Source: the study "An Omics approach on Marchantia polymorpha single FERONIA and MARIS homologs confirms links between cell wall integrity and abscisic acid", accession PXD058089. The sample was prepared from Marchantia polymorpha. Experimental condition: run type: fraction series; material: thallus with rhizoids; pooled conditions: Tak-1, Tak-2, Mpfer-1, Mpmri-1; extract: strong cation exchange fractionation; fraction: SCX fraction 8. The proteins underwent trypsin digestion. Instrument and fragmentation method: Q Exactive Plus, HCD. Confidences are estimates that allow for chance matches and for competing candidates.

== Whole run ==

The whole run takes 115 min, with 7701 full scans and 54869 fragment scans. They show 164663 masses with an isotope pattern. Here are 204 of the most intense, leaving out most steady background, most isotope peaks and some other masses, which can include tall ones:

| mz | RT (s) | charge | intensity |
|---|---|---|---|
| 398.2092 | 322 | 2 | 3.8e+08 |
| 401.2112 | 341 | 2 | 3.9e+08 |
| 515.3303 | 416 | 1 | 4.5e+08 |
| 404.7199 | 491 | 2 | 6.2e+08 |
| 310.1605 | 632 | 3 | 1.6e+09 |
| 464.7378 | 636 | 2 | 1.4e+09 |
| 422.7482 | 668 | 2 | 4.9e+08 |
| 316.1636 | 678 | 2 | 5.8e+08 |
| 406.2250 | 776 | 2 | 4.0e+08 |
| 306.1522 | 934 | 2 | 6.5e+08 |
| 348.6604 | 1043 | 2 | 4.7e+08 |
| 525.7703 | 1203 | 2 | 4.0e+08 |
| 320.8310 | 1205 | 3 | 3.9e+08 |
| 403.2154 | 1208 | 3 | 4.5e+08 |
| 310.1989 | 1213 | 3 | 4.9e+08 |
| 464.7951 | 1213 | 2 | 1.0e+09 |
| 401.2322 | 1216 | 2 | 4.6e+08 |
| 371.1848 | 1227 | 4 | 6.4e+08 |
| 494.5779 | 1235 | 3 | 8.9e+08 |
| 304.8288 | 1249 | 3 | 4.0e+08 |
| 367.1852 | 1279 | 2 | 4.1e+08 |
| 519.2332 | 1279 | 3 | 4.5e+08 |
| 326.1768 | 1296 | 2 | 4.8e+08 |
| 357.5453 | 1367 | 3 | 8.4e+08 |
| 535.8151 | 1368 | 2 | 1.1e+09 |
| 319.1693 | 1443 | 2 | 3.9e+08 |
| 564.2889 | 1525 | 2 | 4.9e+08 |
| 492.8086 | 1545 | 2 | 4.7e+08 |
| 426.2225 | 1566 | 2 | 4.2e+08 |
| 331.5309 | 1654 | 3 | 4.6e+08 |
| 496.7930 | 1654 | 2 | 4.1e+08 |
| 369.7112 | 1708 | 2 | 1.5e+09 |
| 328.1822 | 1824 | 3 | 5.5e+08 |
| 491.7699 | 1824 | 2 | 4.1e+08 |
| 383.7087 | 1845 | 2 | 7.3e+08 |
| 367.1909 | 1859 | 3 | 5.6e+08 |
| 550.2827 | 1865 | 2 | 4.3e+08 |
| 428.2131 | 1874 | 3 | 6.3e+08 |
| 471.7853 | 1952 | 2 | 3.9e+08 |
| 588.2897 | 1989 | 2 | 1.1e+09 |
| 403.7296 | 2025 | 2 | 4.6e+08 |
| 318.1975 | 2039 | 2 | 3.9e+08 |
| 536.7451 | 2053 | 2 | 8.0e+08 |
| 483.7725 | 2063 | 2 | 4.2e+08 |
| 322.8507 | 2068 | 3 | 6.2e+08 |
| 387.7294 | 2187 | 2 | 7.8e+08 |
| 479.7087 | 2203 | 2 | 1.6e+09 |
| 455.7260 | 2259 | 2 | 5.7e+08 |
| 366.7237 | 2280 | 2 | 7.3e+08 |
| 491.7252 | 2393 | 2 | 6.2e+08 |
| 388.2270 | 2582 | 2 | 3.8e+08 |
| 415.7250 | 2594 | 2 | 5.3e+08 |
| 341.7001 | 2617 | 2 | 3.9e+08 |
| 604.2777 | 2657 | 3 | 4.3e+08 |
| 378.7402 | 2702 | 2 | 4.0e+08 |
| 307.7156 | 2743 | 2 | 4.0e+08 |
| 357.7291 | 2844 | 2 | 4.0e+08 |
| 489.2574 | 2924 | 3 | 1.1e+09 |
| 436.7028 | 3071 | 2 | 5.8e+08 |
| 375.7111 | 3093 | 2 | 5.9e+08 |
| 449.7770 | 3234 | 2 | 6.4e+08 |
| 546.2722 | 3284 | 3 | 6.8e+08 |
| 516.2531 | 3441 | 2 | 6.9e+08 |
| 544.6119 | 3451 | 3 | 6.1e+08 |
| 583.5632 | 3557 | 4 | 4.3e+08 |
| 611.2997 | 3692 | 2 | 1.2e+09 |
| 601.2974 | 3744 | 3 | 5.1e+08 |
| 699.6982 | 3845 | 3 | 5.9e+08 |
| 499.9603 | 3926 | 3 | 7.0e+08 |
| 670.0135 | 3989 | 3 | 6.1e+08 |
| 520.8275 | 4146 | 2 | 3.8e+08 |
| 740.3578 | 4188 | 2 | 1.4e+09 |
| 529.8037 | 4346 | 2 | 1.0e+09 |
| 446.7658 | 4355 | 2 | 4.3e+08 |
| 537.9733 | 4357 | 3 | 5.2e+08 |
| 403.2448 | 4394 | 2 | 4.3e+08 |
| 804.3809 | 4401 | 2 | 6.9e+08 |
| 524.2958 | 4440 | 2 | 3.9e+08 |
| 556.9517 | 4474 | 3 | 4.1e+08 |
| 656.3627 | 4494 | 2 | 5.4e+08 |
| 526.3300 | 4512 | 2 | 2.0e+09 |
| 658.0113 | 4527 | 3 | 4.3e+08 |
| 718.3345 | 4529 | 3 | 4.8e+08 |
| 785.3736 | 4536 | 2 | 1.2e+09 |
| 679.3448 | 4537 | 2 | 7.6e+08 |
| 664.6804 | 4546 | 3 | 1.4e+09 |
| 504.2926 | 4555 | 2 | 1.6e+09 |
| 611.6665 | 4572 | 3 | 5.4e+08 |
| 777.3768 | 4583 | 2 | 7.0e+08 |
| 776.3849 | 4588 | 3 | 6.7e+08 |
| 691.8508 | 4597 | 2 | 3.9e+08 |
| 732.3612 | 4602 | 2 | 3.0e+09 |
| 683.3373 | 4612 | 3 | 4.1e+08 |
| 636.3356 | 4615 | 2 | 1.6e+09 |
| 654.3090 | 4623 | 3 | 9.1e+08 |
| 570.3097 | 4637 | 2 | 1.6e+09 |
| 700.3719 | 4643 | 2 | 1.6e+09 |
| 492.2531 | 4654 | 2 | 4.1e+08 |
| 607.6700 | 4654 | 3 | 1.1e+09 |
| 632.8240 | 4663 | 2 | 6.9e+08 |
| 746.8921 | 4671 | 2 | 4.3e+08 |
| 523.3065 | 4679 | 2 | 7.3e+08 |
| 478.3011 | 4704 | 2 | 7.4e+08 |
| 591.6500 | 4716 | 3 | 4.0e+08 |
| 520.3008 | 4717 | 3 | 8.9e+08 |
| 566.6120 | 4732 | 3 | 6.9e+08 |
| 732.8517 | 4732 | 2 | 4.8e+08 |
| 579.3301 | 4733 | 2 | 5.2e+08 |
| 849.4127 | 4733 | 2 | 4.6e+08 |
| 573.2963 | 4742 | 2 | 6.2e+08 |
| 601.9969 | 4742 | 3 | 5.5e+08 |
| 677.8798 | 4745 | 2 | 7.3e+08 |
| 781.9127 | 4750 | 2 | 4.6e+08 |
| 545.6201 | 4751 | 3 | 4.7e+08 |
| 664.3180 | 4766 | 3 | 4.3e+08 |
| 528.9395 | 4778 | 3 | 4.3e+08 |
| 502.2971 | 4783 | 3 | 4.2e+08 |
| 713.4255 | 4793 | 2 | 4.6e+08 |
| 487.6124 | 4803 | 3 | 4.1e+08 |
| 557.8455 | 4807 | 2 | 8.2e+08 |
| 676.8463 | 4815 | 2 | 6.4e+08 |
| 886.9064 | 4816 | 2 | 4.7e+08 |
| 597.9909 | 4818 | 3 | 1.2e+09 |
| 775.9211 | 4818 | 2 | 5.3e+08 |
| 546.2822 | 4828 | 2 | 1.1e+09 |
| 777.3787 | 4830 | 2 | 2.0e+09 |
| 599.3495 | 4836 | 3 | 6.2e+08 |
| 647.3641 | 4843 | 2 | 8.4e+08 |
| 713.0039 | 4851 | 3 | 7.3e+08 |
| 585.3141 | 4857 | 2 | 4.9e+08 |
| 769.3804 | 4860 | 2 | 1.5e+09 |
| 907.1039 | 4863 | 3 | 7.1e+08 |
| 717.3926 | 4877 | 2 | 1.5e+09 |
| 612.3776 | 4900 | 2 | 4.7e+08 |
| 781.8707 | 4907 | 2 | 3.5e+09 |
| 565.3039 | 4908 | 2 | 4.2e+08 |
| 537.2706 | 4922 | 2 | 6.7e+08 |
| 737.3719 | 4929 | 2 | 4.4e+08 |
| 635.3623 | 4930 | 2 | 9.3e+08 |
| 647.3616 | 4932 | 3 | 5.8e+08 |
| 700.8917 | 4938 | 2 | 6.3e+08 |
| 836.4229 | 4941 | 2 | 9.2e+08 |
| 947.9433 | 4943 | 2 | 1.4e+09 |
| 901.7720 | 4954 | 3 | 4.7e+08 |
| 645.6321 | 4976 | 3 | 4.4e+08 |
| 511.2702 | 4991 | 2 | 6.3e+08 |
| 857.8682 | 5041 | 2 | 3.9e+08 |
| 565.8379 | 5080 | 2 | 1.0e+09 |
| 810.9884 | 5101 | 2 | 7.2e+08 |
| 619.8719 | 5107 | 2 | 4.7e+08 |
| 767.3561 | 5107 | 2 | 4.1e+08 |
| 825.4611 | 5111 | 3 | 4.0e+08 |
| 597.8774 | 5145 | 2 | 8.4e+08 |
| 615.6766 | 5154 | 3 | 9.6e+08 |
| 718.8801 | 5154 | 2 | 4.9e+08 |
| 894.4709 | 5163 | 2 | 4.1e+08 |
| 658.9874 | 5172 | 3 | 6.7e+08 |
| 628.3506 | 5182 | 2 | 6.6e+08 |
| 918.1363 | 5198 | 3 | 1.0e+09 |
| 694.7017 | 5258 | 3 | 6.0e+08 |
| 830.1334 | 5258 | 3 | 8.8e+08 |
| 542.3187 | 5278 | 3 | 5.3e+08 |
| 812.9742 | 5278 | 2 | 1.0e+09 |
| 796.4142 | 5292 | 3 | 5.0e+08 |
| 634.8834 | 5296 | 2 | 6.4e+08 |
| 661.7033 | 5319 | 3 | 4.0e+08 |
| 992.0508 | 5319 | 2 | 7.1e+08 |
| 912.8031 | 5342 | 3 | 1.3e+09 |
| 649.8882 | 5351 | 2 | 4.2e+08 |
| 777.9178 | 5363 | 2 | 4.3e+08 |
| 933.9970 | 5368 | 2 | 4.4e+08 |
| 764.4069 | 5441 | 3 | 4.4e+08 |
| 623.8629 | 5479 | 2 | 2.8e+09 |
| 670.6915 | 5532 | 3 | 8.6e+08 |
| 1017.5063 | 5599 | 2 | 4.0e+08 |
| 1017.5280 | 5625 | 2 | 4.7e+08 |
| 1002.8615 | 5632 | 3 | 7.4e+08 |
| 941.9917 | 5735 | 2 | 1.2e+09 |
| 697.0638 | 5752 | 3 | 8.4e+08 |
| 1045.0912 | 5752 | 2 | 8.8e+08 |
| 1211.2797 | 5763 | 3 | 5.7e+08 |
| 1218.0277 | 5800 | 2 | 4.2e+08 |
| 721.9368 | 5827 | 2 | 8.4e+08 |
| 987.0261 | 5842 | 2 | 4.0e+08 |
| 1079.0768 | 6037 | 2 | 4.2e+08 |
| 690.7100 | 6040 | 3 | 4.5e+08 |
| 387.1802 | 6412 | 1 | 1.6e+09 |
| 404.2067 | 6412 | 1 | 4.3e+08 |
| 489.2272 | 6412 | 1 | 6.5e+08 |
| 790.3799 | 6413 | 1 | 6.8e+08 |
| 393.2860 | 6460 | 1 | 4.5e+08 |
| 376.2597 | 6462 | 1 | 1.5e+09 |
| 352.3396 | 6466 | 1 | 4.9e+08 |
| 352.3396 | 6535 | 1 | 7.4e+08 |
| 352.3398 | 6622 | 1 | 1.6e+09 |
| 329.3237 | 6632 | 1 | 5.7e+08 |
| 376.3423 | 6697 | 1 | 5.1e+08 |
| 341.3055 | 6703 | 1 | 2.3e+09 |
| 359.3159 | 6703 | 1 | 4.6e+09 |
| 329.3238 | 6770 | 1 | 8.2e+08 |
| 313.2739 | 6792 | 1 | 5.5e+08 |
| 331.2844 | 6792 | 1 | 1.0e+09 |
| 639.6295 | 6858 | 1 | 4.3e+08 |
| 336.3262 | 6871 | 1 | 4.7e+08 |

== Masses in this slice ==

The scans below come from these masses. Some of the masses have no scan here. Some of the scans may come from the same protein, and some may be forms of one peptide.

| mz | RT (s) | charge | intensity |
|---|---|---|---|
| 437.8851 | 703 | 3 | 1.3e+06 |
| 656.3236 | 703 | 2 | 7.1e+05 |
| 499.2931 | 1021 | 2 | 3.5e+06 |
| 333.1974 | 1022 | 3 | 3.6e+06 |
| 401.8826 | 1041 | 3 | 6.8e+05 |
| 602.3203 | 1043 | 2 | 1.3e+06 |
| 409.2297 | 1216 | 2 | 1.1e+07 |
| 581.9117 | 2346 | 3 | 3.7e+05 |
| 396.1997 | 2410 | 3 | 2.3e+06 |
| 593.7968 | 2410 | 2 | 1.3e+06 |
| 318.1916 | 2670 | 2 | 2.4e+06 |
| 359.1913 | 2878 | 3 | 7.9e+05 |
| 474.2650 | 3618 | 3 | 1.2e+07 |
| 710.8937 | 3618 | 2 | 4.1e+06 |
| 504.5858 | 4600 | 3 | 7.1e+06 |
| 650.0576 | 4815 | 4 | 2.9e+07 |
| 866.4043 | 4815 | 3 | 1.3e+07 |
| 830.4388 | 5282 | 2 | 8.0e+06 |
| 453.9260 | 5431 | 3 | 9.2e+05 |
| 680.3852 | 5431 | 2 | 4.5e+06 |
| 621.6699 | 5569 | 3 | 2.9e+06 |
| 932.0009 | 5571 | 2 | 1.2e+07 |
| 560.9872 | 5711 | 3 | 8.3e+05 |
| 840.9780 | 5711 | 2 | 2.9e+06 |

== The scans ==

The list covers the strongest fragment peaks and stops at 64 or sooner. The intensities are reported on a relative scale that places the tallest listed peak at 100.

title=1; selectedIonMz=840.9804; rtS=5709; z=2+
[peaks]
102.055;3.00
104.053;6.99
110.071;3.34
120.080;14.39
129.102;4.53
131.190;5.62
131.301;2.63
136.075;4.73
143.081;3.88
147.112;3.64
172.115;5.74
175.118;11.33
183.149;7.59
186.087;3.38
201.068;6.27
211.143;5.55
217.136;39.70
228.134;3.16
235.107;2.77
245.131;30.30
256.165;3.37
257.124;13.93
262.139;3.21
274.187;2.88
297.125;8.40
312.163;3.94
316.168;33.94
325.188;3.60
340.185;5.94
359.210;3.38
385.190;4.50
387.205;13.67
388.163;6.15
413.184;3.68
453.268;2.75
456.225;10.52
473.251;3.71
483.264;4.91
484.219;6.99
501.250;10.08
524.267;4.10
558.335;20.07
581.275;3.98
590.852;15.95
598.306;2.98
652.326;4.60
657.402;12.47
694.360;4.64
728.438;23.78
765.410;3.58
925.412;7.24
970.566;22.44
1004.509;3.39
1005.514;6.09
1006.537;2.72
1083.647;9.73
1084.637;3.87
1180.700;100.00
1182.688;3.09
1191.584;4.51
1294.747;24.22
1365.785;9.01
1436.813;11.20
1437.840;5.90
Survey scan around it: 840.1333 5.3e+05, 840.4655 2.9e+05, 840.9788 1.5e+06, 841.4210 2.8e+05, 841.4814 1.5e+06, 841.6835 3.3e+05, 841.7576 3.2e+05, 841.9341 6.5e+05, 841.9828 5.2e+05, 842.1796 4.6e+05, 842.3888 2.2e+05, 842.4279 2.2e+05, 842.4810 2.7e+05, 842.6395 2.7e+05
Ions assigned: 175.118 = y(1); 274.187 = y(2); 558.335 = y(5); 657.402 = y(6); 728.438 = y(7); 970.566 = y(9); 1083.647 = y(10); 1180.700 = y(11); 590.852 = y(11)++; 1294.747 = y(12); 1365.785 = y(13); 1436.813 = y(14); 245.131 = b(2); 316.168 = b(3); 387.205 = b(4); 501.250 = b(5); 598.306 = b(6); 484.219 = b(5)-NH3; 581.275 = b(6)-NH3; 694.360 = b(7)-NH3; 1006.537 = b(10)-H2O; 217.136 = a(2); 359.210 = a(4); 473.251 = a(5); 143.081 = AA internal; 183.149 = PI-CO internal; 186.087 = AN internal; 211.143 = PI internal; 228.134 = NI internal; 256.165 = IAA internal; 257.124 = AAN internal; 325.188 = NPI internal; 340.185 = PIE internal; 453.268 = PIEL internal; 102.055 = immonium E; 104.053 = immonium M
Suggested sequence: MIAANPIELAVGNIVR - 99%
Source protein: Translation initiation factor eIF2B subunit beta (AXG93_2528s1590, A0A176WQH8)

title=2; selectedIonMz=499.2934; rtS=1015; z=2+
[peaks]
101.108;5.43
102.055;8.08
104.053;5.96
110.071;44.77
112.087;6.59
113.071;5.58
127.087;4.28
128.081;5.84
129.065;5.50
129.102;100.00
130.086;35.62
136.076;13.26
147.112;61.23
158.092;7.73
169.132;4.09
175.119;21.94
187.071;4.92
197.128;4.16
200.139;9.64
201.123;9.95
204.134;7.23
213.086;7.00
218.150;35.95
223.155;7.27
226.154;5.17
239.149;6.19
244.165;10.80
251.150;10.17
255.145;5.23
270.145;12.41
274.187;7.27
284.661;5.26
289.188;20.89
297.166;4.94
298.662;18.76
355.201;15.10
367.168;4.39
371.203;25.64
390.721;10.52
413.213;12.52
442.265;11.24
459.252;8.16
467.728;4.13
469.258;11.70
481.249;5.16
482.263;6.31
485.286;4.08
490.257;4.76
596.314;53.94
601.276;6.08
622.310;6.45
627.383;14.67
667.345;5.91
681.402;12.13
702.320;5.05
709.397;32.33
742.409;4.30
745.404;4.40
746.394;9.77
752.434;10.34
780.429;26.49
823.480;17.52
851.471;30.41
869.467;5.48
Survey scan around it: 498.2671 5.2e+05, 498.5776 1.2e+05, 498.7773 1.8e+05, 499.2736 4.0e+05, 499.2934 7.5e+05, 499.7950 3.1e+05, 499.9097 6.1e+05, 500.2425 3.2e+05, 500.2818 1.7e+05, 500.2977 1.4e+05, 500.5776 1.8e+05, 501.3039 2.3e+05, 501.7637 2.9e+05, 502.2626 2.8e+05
Ions assigned: 147.112 = y(1); 218.150 = y(2); 289.188 = y(3); 627.383 = y(6); 742.409 = y(7); 371.203 = b(3); 596.314 = b(5); 298.662 = b(5)++; 709.397 = b(6); 355.201 = b(6)++; 780.429 = b(7); 390.721 = b(7)++; 851.471 = b(8); 129.102 = y(1)-H2O; 130.086 = y(1)-NH3; 200.139 = y(2)-H2O; 201.123 = y(2)-NH3; 239.149 = b(2)-NH3; 681.402 = a(6); 823.480 = a(8); 213.086 = DP internal; 101.108 = immonium K; 112.087 = immonium R-NH3
Suggested sequence: VRDPQIAAK - 99%
Source protein: protein-serine/threonine phosphatase (AXG93_1054s1280, A0A176WP33)

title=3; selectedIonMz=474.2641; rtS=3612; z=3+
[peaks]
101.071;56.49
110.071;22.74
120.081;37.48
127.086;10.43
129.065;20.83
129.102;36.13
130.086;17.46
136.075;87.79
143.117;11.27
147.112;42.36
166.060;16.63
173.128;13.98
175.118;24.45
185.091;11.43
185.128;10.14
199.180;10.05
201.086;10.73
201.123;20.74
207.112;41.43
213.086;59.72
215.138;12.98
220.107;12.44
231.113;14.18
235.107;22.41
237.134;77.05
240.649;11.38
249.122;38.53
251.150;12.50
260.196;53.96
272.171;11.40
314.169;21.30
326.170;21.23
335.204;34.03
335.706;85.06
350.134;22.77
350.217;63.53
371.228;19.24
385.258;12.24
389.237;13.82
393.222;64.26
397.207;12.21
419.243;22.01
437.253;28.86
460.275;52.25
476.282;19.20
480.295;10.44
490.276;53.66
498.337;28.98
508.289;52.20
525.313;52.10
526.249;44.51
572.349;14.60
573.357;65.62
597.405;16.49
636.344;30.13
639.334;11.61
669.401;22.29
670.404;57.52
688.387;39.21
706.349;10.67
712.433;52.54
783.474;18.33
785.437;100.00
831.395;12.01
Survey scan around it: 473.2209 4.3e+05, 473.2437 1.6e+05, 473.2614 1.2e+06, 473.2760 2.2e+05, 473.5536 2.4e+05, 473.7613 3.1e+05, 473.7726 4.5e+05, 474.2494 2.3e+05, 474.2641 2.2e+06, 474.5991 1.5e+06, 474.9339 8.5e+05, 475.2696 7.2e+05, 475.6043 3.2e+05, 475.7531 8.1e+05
Ions assigned: 147.112 = y(1); 260.196 = y(2); 389.237 = y(3); 460.275 = y(4); 573.357 = y(5); 688.387 = y(6); 785.437 = y(7); 393.222 = y(7)++; 237.134 = b(2); 350.217 = b(3); 437.253 = b(4); 508.289 = b(5); 636.344 = b(6); 129.102 = y(1)-H2O; 130.086 = y(1)-NH3; 371.228 = y(3)-H2O; 419.243 = b(4)-H2O; 490.276 = b(5)-H2O; 831.395 = b(8)-NH3; 173.128 = LS-CO internal; 185.091 = PD-CO internal; 185.128 = IA internal; 201.086 = AE internal; 201.123 = LS internal; 213.086 = PD internal; 251.150 = HL internal; 314.169 = IAE internal; 326.170 = PDI internal; 397.207 = PDIA internal; 526.249 = PDIAE internal; 639.334 = PDIAEI internal; 101.071 = immonium Q; 110.071 = immonium H
Suggested sequence: VHLSAQPDIAEIK - 99%
Source protein: protein-serine/threonine phosphatase (AXG93_1054s1280, A0A176WP33)

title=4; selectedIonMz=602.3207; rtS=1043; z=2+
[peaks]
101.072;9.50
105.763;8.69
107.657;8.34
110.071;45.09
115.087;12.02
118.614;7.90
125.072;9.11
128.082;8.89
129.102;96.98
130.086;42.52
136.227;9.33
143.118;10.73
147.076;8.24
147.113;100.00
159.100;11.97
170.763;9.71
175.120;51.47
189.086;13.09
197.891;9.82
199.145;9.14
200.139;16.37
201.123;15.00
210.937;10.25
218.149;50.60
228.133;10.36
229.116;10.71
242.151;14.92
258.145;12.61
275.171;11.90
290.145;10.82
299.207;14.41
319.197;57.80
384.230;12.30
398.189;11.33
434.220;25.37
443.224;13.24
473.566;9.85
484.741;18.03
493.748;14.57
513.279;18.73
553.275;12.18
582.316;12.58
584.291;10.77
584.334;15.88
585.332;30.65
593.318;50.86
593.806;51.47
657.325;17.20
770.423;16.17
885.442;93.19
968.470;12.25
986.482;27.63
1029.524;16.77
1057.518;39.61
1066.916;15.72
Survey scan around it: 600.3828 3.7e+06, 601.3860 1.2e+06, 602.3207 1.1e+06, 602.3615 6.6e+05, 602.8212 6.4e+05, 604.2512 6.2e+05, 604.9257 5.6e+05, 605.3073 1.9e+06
Ions assigned: 147.113 = y(1); 218.149 = y(2); 319.197 = y(3); 434.220 = y(4); 384.230 = b(3); 513.279 = b(4); 657.325 = b(6); 770.423 = b(7); 885.442 = b(8); 443.224 = b(8)++; 986.482 = b(9); 493.748 = b(9)++; 1057.518 = b(10); 129.102 = y(1)-H2O; 130.086 = y(1)-NH3; 200.139 = y(2)-H2O; 201.123 = y(2)-NH3; 1029.524 = y(10)-H2O; 553.275 = b(5)-NH3; 968.470 = b(9)-H2O; 484.741 = b(9)-H2O++; 593.318 = precursor-H2O++; 593.806 = precursor-NH3++; 228.133 = QV internal; 229.116 = VE internal; 258.145 = GSL internal; 101.072 = immonium Q
Suggested sequence: RQVEGSLDTAK - 99%
Source protein: Translation initiation factor eIF2B subunit beta (AXG93_2528s1590, A0A176WQH8)

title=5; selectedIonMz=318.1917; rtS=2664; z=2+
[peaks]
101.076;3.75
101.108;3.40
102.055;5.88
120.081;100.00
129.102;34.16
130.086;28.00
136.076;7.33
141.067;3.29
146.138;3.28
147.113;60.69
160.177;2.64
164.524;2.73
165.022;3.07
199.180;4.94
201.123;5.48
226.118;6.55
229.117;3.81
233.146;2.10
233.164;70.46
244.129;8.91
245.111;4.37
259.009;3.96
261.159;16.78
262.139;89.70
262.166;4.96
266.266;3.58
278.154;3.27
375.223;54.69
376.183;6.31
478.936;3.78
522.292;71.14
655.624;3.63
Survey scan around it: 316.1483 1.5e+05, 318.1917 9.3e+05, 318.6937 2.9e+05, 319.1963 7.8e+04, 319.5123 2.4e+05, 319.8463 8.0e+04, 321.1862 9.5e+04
Ions assigned: no ion series assigned
Suggested sequence: no reliable match

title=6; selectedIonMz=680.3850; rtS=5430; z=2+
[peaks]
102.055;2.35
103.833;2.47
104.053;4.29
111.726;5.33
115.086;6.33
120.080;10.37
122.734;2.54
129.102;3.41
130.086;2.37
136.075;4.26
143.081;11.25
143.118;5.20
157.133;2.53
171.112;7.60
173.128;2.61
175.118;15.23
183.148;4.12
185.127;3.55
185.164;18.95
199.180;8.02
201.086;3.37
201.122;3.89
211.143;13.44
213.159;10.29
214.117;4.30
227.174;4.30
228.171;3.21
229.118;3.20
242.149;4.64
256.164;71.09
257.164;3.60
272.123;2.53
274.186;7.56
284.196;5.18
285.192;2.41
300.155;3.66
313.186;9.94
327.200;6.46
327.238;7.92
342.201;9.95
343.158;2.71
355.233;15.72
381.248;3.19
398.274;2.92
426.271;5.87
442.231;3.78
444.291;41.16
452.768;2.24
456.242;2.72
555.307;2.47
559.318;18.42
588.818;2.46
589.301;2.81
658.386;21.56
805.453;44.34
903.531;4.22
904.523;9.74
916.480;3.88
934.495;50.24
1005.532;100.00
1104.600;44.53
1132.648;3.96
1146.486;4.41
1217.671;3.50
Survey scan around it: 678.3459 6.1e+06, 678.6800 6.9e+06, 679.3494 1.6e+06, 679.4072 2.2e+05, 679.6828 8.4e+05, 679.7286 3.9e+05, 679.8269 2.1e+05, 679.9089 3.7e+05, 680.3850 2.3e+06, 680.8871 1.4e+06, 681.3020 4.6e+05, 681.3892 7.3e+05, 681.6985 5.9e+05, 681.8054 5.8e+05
Ions assigned: 175.118 = y(1); 274.186 = y(2); 444.291 = y(4); 559.318 = y(5); 658.386 = y(6); 805.453 = y(7); 934.495 = y(8); 1005.532 = y(9); 1104.600 = y(10); 143.081 = b(2); 256.164 = b(3); 355.233 = b(4); 426.271 = b(5); 555.307 = b(6); 916.480 = b(9); 115.086 = a(2); 228.171 = a(3); 327.238 = a(4); 398.274 = a(5); 143.118 = VA-CO internal; 157.133 = AI-CO internal; 171.112 = VA internal; 185.127 = AI internal; 185.164 = IV-CO internal; 201.086 = AE internal; 213.159 = IV internal; 272.123 = VDG internal; 284.196 = AIV internal; 300.155 = VAE internal; 102.055 = immonium E; 120.080 = immonium F
Suggested sequence: AAIVAEFVDGIVR - 99%
Source protein: U4/U6.U5 small nuclear ribonucleoprotein 27kDa protein domain-containing protein (AXG93_731s1230, A0A176VNT4)

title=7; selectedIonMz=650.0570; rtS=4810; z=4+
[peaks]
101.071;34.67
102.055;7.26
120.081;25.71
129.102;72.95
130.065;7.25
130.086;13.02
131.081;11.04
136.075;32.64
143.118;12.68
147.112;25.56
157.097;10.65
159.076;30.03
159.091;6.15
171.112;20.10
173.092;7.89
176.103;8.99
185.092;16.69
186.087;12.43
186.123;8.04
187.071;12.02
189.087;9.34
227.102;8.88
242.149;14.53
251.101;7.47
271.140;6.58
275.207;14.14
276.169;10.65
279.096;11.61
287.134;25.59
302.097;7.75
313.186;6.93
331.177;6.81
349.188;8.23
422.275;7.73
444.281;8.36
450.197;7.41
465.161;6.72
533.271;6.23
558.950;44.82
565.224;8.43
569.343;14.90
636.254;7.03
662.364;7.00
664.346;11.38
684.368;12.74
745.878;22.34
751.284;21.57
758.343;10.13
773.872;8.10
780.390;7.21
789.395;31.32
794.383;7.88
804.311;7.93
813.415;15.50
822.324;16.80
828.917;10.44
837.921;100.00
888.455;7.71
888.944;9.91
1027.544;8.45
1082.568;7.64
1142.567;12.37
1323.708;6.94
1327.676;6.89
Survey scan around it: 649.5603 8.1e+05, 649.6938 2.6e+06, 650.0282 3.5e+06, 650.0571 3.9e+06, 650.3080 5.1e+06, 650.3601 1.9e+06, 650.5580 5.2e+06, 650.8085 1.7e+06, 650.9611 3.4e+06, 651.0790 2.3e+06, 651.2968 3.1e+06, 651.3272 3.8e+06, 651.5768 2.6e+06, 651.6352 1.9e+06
Ions assigned: 147.112 = y(1); 275.207 = y(2); 422.275 = y(3); 569.343 = y(4); 684.368 = y(5); 813.415 = y(6); 1027.544 = y(8); 1142.567 = y(9); 1327.676 = y(11); 664.346 = y(11)++; 745.878 = y(12)++; 789.395 = y(13)++; 837.921 = y(14)++; 558.950 = y(14)+++; 159.076 = b(2); 287.134 = b(3); 450.197 = b(4); 565.224 = b(5); 751.284 = b(7); 822.324 = b(8); 129.102 = y(1)-H2O; 130.086 = y(1)-NH3; 780.390 = y(13)-H2O++; 828.917 = y(14)-H2O++; 804.311 = b(8)-H2O; 131.081 = a(2); 157.097 = PS-CO internal; 173.092 = AT internal; 185.092 = PS internal; 186.087 = GQ internal; 186.123 = GK internal; 187.071 = DA internal; 251.101 = SY internal; 276.169 = FK internal; 279.096 = YD internal; 302.097 = DAD internal; 349.188 = YGK internal; 465.161 = YDAD internal; 533.271 = PSYGK internal; 101.071 = immonium Q; 102.055 = immonium E; 120.081 = immonium F; 136.075 = immonium Y
Suggested sequence: TGQYDADATPSYGKDTLEDFFKK - 99%
Source protein: Divinyl chlorophyllide a 8-vinyl-reductase, chloroplastic (Mp_5g20690, A0AAF6BKH3)

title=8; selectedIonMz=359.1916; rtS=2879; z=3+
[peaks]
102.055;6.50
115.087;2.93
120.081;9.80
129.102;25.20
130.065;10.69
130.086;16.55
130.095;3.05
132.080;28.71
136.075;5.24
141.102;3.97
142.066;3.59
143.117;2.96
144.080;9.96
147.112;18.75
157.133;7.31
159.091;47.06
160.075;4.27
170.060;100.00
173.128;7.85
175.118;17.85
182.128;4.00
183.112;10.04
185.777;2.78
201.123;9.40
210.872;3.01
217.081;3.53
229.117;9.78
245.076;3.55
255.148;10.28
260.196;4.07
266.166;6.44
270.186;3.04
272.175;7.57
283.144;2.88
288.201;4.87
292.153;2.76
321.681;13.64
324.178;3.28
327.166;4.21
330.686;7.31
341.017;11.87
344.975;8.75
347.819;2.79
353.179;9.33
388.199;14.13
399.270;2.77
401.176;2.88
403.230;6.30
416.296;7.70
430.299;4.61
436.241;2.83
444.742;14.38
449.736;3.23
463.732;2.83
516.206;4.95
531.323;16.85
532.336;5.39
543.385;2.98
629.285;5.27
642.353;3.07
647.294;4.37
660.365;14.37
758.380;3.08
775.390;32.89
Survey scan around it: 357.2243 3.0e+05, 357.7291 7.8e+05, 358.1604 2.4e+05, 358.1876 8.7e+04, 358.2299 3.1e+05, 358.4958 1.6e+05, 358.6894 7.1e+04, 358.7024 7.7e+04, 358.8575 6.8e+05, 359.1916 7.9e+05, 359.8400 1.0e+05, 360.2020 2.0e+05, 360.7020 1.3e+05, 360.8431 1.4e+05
Ions assigned: 147.112 = y(1); 260.196 = y(2); 416.296 = y(3); 531.323 = y(4); 266.166 = y(4)++; 660.365 = y(5); 330.686 = y(5)++; 775.390 = y(6); 388.199 = y(6)++; 444.742 = y(7)++; 129.102 = y(1)-H2O; 130.086 = y(1)-NH3; 399.270 = y(3)-NH3; 642.353 = y(5)-H2O; 321.681 = y(5)-H2O++; 272.175 = a(2); 353.179 = precursor-NH3+++; 401.176 = EDR internal; 516.206 = DEDR internal; 102.055 = immonium E; 159.091 = immonium W
Suggested sequence: WLDEDRLK with an M+1 precursor - 99%
Source protein: Nuclear speckle splicing regulatory protein 1 N-terminal domain-containing protein (AXG93_4620s1180, A0A176VWW6)

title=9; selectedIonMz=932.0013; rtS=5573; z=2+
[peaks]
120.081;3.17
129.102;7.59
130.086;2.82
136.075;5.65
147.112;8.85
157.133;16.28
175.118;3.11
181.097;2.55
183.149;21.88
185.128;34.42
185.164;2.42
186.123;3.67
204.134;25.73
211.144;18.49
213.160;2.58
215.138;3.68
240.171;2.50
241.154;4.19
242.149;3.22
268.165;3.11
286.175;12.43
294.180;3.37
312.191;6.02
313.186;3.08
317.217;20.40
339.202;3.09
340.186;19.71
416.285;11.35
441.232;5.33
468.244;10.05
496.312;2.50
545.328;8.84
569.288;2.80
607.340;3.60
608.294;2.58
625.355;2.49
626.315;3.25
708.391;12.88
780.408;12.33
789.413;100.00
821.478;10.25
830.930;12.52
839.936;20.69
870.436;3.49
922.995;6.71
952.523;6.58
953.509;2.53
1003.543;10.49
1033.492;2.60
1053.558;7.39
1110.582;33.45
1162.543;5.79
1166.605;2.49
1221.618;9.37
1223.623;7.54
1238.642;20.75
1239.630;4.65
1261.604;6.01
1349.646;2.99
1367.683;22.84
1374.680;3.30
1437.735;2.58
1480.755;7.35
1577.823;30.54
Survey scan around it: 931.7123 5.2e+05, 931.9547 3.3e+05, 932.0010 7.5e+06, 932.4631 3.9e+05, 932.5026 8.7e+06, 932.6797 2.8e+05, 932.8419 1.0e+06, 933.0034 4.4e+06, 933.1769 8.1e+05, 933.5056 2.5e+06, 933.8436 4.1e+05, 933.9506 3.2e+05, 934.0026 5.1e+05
Ions assigned: 147.112 = y(1); 204.134 = y(2); 317.217 = y(3); 416.285 = y(4); 545.328 = y(5); 708.391 = y(6); 821.478 = y(7); 952.523 = y(8); 1053.558 = y(9); 1110.582 = y(10); 1238.642 = y(11); 1367.683 = y(12); 1480.755 = y(13); 1577.823 = y(14); 789.413 = y(14)++; 839.936 = y(15)++; 185.128 = b(2); 286.175 = b(3); 496.312 = b(5); 625.355 = b(6); 129.102 = y(1)-H2O; 130.086 = y(1)-NH3; 186.123 = y(2)-H2O; 468.244 = y(8)-NH3++; 1221.618 = y(11)-NH3; 780.408 = y(14)-H2O++; 830.930 = y(15)-H2O++; 268.165 = b(3)-H2O; 607.340 = b(6)-H2O; 157.133 = a(2); 922.995 = precursor-H2O++; 183.149 = PL-CO internal; 185.164 = VI-CO internal; 211.144 = PL internal; 213.160 = VI internal; 215.138 = LT internal; 294.180 = LTP-H2O internal; 312.191 = LTP internal; 340.186 = PLE internal; 441.232 = TPLE internal; 626.315 = PLEQGT internal; 136.075 = immonium Y
Suggested sequence: ALTPLEQGTMLYEVIGK - 99%
Source protein: Divinyl chlorophyllide a 8-vinyl-reductase, chloroplastic (Mp_5g20690, A0AAF6BKH3)

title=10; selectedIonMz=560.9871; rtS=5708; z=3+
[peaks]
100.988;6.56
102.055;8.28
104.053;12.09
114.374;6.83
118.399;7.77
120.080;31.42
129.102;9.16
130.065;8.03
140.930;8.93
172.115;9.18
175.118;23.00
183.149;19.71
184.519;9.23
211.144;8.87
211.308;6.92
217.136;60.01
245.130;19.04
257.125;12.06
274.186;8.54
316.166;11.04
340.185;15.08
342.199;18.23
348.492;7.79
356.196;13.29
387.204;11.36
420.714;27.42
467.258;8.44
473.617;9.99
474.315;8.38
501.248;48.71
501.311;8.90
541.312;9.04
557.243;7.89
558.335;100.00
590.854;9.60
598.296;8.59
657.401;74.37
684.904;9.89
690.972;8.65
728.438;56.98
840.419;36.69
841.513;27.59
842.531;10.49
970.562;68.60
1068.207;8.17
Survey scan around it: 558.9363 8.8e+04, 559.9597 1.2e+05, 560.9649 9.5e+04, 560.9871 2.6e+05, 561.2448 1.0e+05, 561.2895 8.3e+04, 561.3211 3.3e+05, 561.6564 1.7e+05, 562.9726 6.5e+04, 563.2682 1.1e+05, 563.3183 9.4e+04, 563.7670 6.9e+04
Same neutral mass as scan 1, at another charge and at about the same time. The peaks in common include scan 1's b(6), y(1), y(2), y(5), y(6), y(7), y(9) and y(11)++.
Ions assigned: 175.118 = y(1); 274.186 = y(2); 501.311 = y(4); 558.335 = y(5); 657.401 = y(6); 728.438 = y(7); 841.513 = y(8); 970.562 = y(9); 590.854 = y(11)++; 245.130 = b(2); 316.166 = b(3); 387.204 = b(4); 501.248 = b(5); 598.296 = b(6); 840.419 = b(8); 541.312 = y(5)-NH3; 217.136 = a(2); 183.149 = PI-CO internal; 211.144 = PI internal; 257.125 = AAN internal; 340.185 = PIE internal; 102.055 = immonium E; 104.053 = immonium M
Suggested sequence: MIAANPIELAVGNIVR - 99%
Source protein: Translation initiation factor eIF2B subunit beta (AXG93_2528s1590, A0A176WQH8)

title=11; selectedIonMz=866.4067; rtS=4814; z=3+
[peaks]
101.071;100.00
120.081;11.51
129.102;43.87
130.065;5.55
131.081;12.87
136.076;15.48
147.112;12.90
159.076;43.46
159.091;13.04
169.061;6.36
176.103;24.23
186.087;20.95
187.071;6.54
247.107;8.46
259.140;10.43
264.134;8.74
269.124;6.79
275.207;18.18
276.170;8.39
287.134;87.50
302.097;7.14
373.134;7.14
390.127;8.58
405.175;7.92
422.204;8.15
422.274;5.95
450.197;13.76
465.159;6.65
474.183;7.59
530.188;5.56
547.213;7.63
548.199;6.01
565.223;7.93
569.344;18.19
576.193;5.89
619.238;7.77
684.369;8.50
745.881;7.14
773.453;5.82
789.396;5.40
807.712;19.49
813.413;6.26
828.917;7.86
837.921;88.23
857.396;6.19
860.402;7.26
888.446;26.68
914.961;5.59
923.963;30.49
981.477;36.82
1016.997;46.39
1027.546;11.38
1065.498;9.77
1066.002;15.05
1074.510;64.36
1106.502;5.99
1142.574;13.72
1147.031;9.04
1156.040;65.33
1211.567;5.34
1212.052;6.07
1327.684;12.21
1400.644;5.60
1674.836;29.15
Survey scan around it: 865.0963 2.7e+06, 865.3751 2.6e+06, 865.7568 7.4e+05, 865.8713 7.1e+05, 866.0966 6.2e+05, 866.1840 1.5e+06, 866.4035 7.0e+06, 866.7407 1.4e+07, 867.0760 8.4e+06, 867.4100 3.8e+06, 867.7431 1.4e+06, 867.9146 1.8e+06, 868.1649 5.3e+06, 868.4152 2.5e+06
Same neutral mass as scan 7, in a different charge state and at about the same time. Recurring here: scan 7's y(5), y(6), y(8), y(9), y(11), y(12)++, y(13)++ and y(14)++.
Ions assigned: 147.112 = y(1); 275.207 = y(2); 422.274 = y(3); 569.344 = y(4); 684.369 = y(5); 813.413 = y(6); 1027.546 = y(8); 1142.574 = y(9); 1327.684 = y(11); 745.881 = y(12)++; 789.396 = y(13)++; 1674.836 = y(14); 837.921 = y(14)++; 888.446 = y(15)++; 923.963 = y(16)++; 981.477 = y(17)++; 1016.997 = y(18)++; 1074.510 = y(19)++; 1156.040 = y(20)++; 159.076 = b(2); 287.134 = b(3); 450.197 = b(4); 565.223 = b(5); 129.102 = y(1)-H2O; 828.917 = y(14)-H2O++; 914.961 = y(16)-H2O++; 1065.498 = y(19)-H2O++; 1066.002 = y(19)-NH3++; 1147.031 = y(20)-H2O++; 1211.567 = y(21)-NH3++; 269.124 = b(3)-H2O; 547.213 = b(5)-H2O; 548.199 = b(5)-NH3; 619.238 = b(6)-NH3; 131.081 = a(2); 259.140 = a(3); 422.204 = a(4); 860.402 = precursor-H2O+++; 186.087 = GQ internal; 187.071 = DA internal; 276.170 = FK internal; 302.097 = DAD internal; 373.134 = DADA internal; 405.175 = PSYG internal; 465.159 = YDAD internal; 101.071 = immonium Q; 120.081 = immonium F; 136.076 = immonium Y
Suggested sequence: TGQYDADATPSYGKDTLEDFFKK - 99%
Source protein: Divinyl chlorophyllide a 8-vinyl-reductase, chloroplastic (Mp_5g20690, A0AAF6BKH3)

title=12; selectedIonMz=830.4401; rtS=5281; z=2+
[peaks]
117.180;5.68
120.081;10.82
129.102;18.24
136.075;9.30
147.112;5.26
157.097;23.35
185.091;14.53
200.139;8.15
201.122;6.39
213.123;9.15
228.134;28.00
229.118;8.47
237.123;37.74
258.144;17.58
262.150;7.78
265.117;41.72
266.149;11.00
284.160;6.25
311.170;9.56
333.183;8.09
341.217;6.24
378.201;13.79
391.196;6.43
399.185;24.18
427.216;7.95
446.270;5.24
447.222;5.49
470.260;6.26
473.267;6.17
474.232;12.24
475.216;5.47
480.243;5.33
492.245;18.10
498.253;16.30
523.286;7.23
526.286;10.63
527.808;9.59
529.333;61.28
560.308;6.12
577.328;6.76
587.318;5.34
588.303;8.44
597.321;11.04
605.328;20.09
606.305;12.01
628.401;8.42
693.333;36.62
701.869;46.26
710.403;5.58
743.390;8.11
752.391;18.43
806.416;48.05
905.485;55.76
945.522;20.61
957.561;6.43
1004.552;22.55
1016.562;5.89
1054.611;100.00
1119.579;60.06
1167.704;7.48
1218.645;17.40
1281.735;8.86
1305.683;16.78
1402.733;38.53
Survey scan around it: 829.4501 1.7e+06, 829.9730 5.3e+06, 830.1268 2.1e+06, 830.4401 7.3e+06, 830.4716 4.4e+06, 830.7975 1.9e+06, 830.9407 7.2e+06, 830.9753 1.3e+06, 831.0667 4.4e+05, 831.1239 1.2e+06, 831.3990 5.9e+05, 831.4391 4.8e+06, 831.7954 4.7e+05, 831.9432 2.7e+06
Ions assigned: 262.150 = y(2); 446.270 = y(4); 606.305 = y(5); 693.333 = y(6); 806.416 = y(7); 905.485 = y(8); 1004.552 = y(9); 1119.579 = y(10); 1218.645 = y(11); 1305.683 = y(12); 1402.733 = y(13); 701.869 = y(13)++; 752.391 = y(14)++; 157.097 = b(2); 258.144 = b(3); 743.390 = y(14)-H2O++; 523.286 = b(6)-H2O; 129.102 = a(2); 185.091 = PS internal; 201.122 = VT internal; 266.149 = PSV-H2O internal; 284.160 = PSV internal; 399.185 = PSVD internal; 498.253 = PSVDV internal; 597.321 = PSVDVV internal
Suggested sequence: GVTPSVDVVISC(+57.02)LASR - 99%
Source protein: Divinyl chlorophyllide a 8-vinyl-reductase, chloroplastic (Mp_5g20690, A0AAF6BKH3)

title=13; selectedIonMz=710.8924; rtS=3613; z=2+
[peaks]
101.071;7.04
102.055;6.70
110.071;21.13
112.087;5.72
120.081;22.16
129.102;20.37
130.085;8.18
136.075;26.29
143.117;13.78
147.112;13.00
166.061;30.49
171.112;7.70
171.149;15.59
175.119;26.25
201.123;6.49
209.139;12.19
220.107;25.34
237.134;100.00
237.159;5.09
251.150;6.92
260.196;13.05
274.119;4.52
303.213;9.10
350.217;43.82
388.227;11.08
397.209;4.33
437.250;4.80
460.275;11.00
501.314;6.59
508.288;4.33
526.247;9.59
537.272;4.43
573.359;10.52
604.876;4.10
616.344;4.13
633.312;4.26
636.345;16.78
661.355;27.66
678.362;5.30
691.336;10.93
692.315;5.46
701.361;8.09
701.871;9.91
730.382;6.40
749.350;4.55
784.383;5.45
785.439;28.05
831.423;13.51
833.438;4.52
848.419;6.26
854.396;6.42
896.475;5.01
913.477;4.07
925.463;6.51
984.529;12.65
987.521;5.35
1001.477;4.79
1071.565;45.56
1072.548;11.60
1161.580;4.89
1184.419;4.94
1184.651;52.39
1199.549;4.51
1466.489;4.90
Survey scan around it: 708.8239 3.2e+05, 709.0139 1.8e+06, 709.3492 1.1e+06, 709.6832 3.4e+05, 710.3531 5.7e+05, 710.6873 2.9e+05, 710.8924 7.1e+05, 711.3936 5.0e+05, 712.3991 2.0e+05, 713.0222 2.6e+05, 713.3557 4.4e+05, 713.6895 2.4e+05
The same neutral mass as scan 3, in a different charge state and at about the same time. Recurring here: that scan's b(4), b(5), b(6), y(1), y(2), y(4), y(5) and y(7).
Ions assigned: 147.112 = y(1); 260.196 = y(2); 460.275 = y(4); 573.359 = y(5); 785.439 = y(7); 984.529 = y(9); 1071.565 = y(10); 1184.651 = y(11); 661.355 = y(12)++; 237.134 = b(2); 350.217 = b(3); 437.250 = b(4); 508.288 = b(5); 636.345 = b(6); 848.419 = b(8); 1161.580 = b(11); 129.102 = y(1)-H2O; 130.085 = y(1)-NH3; 896.475 = y(8)-NH3; 209.139 = a(2); 201.123 = LS internal; 251.150 = HL internal; 397.209 = PDIA internal; 526.247 = PDIAE internal; 101.071 = immonium Q; 102.055 = immonium E; 110.071 = immonium H
Suggested sequence: VHLSAQPDIAEIK - 99%
Source protein: protein-serine/threonine phosphatase (AXG93_1054s1280, A0A176WP33)

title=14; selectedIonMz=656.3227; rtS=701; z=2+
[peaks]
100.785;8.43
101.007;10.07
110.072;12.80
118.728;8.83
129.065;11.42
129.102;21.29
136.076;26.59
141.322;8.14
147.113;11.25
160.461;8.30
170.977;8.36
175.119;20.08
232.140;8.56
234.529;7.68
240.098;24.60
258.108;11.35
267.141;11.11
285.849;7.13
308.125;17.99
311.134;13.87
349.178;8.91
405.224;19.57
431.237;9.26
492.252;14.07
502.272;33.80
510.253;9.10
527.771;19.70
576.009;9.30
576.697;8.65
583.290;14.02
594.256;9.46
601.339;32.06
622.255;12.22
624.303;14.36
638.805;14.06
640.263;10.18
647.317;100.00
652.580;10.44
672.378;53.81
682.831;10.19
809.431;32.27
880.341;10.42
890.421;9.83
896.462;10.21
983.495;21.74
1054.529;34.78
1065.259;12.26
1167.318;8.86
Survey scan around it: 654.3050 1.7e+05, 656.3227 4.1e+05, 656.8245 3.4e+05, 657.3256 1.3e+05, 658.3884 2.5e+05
Ions assigned: 175.119 = y(1); 431.237 = y(4); 502.272 = y(5); 601.339 = y(6); 672.378 = y(7); 809.431 = y(8); 405.224 = y(8)++; 896.462 = y(9); 983.495 = y(10); 492.252 = y(10)++; 1054.529 = y(11); 527.771 = y(11)++; 258.108 = b(2); 640.263 = b(6); 583.290 = y(12)-NH3++; 240.098 = b(2)-H2O; 311.134 = b(3)-H2O; 622.255 = b(6)-H2O; 647.317 = precursor-H2O++; 110.072 = immonium H
Suggested sequence: EQASSHAVAAANR - 99%
Source protein: Translation initiation factor eIF2B subunit beta (AXG93_2528s1590, A0A176WQH8)

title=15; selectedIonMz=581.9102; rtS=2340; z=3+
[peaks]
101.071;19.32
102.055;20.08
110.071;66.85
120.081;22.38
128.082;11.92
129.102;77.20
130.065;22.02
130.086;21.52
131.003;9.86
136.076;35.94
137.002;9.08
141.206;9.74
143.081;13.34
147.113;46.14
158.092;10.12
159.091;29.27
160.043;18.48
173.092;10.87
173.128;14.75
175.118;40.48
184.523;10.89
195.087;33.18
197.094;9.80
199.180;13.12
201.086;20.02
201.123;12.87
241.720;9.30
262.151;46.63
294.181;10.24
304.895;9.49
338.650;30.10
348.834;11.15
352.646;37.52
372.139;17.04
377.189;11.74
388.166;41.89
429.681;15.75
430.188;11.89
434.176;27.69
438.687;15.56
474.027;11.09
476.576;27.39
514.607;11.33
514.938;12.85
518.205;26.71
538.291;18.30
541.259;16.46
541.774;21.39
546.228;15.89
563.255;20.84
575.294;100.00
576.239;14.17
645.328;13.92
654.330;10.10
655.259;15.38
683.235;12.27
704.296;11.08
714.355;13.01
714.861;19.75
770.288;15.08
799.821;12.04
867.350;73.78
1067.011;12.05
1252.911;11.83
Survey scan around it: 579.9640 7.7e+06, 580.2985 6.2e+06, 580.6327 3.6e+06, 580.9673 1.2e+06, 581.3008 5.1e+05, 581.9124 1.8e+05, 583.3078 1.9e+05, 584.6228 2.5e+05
Ions assigned: 175.118 = y(1); 262.151 = y(2); 655.259 = y(5); 770.288 = y(6); 867.350 = y(7); 434.176 = y(7)++; 518.205 = b(4); 704.296 = b(5); 352.646 = b(5)++; 388.166 = b(6)++; 438.687 = b(7)++; 158.092 = y(1)-NH3; 372.139 = b(3)-H2O; 429.681 = b(7)-H2O++; 101.071 = immonium Q; 110.071 = immonium H; 136.076 = immonium Y; 159.091 = immonium W
Suggested sequence: HDHQWATPDDYDSR with an M+1 precursor - 99%
Source protein: U4/U6.U5 small nuclear ribonucleoprotein 27kDa protein domain-containing protein (AXG93_731s1230, A0A176VNT4)

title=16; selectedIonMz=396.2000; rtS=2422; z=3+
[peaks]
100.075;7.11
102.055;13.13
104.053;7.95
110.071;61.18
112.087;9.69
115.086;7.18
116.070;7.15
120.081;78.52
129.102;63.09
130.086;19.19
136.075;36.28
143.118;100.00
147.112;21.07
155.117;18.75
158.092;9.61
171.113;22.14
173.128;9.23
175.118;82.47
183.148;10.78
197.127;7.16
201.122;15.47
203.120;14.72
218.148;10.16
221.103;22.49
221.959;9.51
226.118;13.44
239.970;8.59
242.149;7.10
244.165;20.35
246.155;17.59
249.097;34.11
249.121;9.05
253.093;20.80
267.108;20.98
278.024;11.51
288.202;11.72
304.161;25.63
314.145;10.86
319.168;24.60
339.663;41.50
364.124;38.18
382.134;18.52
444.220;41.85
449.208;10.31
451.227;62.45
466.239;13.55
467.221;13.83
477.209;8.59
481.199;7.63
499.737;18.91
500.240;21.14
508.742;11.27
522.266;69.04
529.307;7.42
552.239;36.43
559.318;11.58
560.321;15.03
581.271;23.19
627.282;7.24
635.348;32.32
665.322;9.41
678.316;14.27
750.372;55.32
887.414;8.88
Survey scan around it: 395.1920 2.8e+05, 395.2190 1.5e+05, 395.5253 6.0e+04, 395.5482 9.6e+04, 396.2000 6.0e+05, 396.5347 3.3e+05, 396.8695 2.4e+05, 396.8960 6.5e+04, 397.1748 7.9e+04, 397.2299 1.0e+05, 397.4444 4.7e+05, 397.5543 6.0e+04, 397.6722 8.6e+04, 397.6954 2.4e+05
Ions assigned: 175.118 = y(1); 304.161 = y(2); 451.227 = y(3); 226.118 = y(3)++; 522.266 = y(4); 635.348 = y(5); 750.372 = y(6); 444.220 = y(7)++; 508.742 = y(8)++; 171.113 = b(2); 552.239 = b(5); 665.322 = b(6); 158.092 = y(1)-NH3; 499.737 = y(8)-H2O++; 143.118 = a(2); 249.097 = EH-H2O internal; 253.093 = HD internal; 267.108 = EH internal; 364.124 = EHD-H2O internal; 382.134 = EHD internal; 481.199 = VEHD internal; 102.055 = immonium E; 110.071 = immonium H; 112.087 = immonium R-NH3; 120.081 = immonium F; 500.240 = y(8)-H2O++ 13C
Suggested sequence: AVEHDIAFER - 99%
Source protein: Nuclear speckle splicing regulatory protein 1 N-terminal domain-containing protein (AXG93_4620s1180, A0A176VWW6)

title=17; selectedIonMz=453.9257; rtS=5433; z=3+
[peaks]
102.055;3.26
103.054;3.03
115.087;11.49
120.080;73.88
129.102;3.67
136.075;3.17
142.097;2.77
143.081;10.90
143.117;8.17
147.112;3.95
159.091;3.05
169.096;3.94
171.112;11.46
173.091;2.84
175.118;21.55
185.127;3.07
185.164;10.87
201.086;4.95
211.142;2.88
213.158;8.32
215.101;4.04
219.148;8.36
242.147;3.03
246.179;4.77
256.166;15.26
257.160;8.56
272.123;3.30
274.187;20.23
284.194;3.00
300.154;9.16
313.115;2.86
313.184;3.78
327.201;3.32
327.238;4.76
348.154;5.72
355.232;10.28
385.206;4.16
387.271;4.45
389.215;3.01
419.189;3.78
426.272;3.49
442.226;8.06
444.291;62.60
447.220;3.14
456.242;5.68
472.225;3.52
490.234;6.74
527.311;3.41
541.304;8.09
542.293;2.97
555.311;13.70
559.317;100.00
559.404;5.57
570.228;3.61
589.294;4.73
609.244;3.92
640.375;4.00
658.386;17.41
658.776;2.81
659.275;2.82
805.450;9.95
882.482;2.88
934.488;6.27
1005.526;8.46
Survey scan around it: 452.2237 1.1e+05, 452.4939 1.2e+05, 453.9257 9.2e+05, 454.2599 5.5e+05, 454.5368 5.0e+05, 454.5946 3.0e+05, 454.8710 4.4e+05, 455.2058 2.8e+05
Same neutral mass as scan 6, at another charge and at about the same time. Recurring here: that scan's y(1), y(2), y(4), y(5), y(6), y(7), y(8) and y(9).
Ions assigned: 175.118 = y(1); 274.187 = y(2); 387.271 = y(3); 444.291 = y(4); 559.317 = y(5); 658.386 = y(6); 805.450 = y(7); 934.488 = y(8); 1005.526 = y(9); 143.081 = b(2); 256.166 = b(3); 355.232 = b(4); 426.272 = b(5); 555.311 = b(6); 257.160 = y(2)-NH3; 541.304 = y(5)-H2O; 542.293 = y(5)-NH3; 640.375 = y(6)-H2O; 115.087 = a(2); 327.238 = a(4); 143.117 = VA-CO internal; 171.112 = VA internal; 173.091 = AE-CO internal; 185.127 = AI internal; 185.164 = IV-CO internal; 201.086 = AE internal; 213.158 = IV internal; 215.101 = VD internal; 272.123 = VDG internal; 284.194 = AIV internal; 300.154 = VAE internal; 348.154 = AEF internal; 385.206 = VDGI internal; 419.189 = FVDG internal; 447.220 = VAEF internal; 102.055 = immonium E; 120.080 = immonium F
Suggested sequence: AAIVAEFVDGIVR - 99%
Source protein: U4/U6.U5 small nuclear ribonucleoprotein 27kDa protein domain-containing protein (AXG93_731s1230, A0A176VNT4)

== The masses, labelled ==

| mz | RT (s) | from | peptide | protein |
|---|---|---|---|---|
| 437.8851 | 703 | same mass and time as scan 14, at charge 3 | EQASSHAVAAANR | Translation initiation factor eIF2B subunit beta (A0A176WQH8) |
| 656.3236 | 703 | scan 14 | EQASSHAVAAANR | Translation initiation factor eIF2B subunit beta (A0A176WQH8) |
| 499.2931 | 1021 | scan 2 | VRDPQIAAK | protein-serine/threonine phosphatase (A0A176WP33) |
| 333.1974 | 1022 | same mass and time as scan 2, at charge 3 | VRDPQIAAK | protein-serine/threonine phosphatase (A0A176WP33) |
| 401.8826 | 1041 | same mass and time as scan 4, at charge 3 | RQVEGSLDTAK | Translation initiation factor eIF2B subunit beta (A0A176WQH8) |
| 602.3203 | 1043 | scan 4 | RQVEGSLDTAK | Translation initiation factor eIF2B subunit beta (A0A176WQH8) |
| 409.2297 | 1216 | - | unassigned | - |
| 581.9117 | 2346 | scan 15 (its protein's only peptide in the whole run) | HDHQWATPDDYDSR with an M+1 precursor | U4/U6.U5 small nuclear ribonucleoprotein 27kDa protein domain-containing protein (A0A176VNT4) (rests on one peptide) |
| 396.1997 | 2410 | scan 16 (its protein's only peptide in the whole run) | AVEHDIAFER | Nuclear speckle splicing regulatory protein 1 N-terminal domain-containing protein (A0A176VWW6) (rests on one peptide) |
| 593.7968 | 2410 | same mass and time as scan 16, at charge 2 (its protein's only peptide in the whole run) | AVEHDIAFER | Nuclear speckle splicing regulatory protein 1 N-terminal domain-containing protein (A0A176VWW6) (rests on one peptide) |
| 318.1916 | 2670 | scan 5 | unassigned | - |
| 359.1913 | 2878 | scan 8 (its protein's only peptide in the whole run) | WLDEDRLK with an M+1 precursor | Nuclear speckle splicing regulatory protein 1 N-terminal domain-containing protein (A0A176VWW6) (rests on one peptide) |
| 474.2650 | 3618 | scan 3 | VHLSAQPDIAEIK | protein-serine/threonine phosphatase (A0A176WP33) |
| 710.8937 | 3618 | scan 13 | VHLSAQPDIAEIK | protein-serine/threonine phosphatase (A0A176WP33) |
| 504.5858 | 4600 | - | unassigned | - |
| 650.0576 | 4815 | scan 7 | TGQYDADATPSYGKDTLEDFFKK | Divinyl chlorophyllide a 8-vinyl-reductase, chloroplastic (A0AAF6BKH3) |
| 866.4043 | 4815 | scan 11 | TGQYDADATPSYGKDTLEDFFKK | Divinyl chlorophyllide a 8-vinyl-reductase, chloroplastic (A0AAF6BKH3) |
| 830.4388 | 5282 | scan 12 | GVTPSVDVVISC(+57.02)LASR | Divinyl chlorophyllide a 8-vinyl-reductase, chloroplastic (A0AAF6BKH3) |
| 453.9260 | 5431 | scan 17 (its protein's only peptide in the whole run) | AAIVAEFVDGIVR | U4/U6.U5 small nuclear ribonucleoprotein 27kDa protein domain-containing protein (A0A176VNT4) (rests on one peptide) |
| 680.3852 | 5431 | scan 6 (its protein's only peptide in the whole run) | AAIVAEFVDGIVR | U4/U6.U5 small nuclear ribonucleoprotein 27kDa protein domain-containing protein (A0A176VNT4) (rests on one peptide) |
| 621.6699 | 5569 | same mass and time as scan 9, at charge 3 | ALTPLEQGTMLYEVIGK | Divinyl chlorophyllide a 8-vinyl-reductase, chloroplastic (A0AAF6BKH3) |
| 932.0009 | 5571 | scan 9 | ALTPLEQGTMLYEVIGK | Divinyl chlorophyllide a 8-vinyl-reductase, chloroplastic (A0AAF6BKH3) |
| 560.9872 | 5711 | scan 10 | MIAANPIELAVGNIVR | Translation initiation factor eIF2B subunit beta (A0A176WQH8) |
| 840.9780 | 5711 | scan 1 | MIAANPIELAVGNIVR | Translation initiation factor eIF2B subunit beta (A0A176WQH8) |

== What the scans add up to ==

- Scans 1, 4, 10 and 14: 3 peptides of Translation initiation factor eIF2B subunit beta (AXG93_2528s1590, A0A176WQH8). These scans cover residues 291-301, 336-351 and 388-400 of its 641 residues.
- Scans 2, 3 and 13: 2 peptides of protein-serine/threonine phosphatase (AXG93_1054s1280, A0A176WP33). These scans cover residues 407-419 and 450-458 of its 481 residues.
- Scans 6, 15 and 17: 2 peptides of U4/U6.U5 small nuclear ribonucleoprotein 27kDa protein domain-containing protein (AXG93_731s1230, A0A176VNT4). These scans cover residues 175-188 and 228-240 of its 326 residues.
- Scans 7, 9, 11 and 12: 3 peptides of Divinyl chlorophyllide a 8-vinyl-reductase, chloroplastic (Mp_5g20690, A0AAF6BKH3). These scans cover residues 169-184, 319-335 and 389-411 of its 429 residues.
- Scans 8 and 16: 2 peptides of Nuclear speckle splicing regulatory protein 1 N-terminal domain-containing protein (AXG93_4620s1180, A0A176VWW6). These scans cover residues 119-128 and 162-169 of its 345 residues.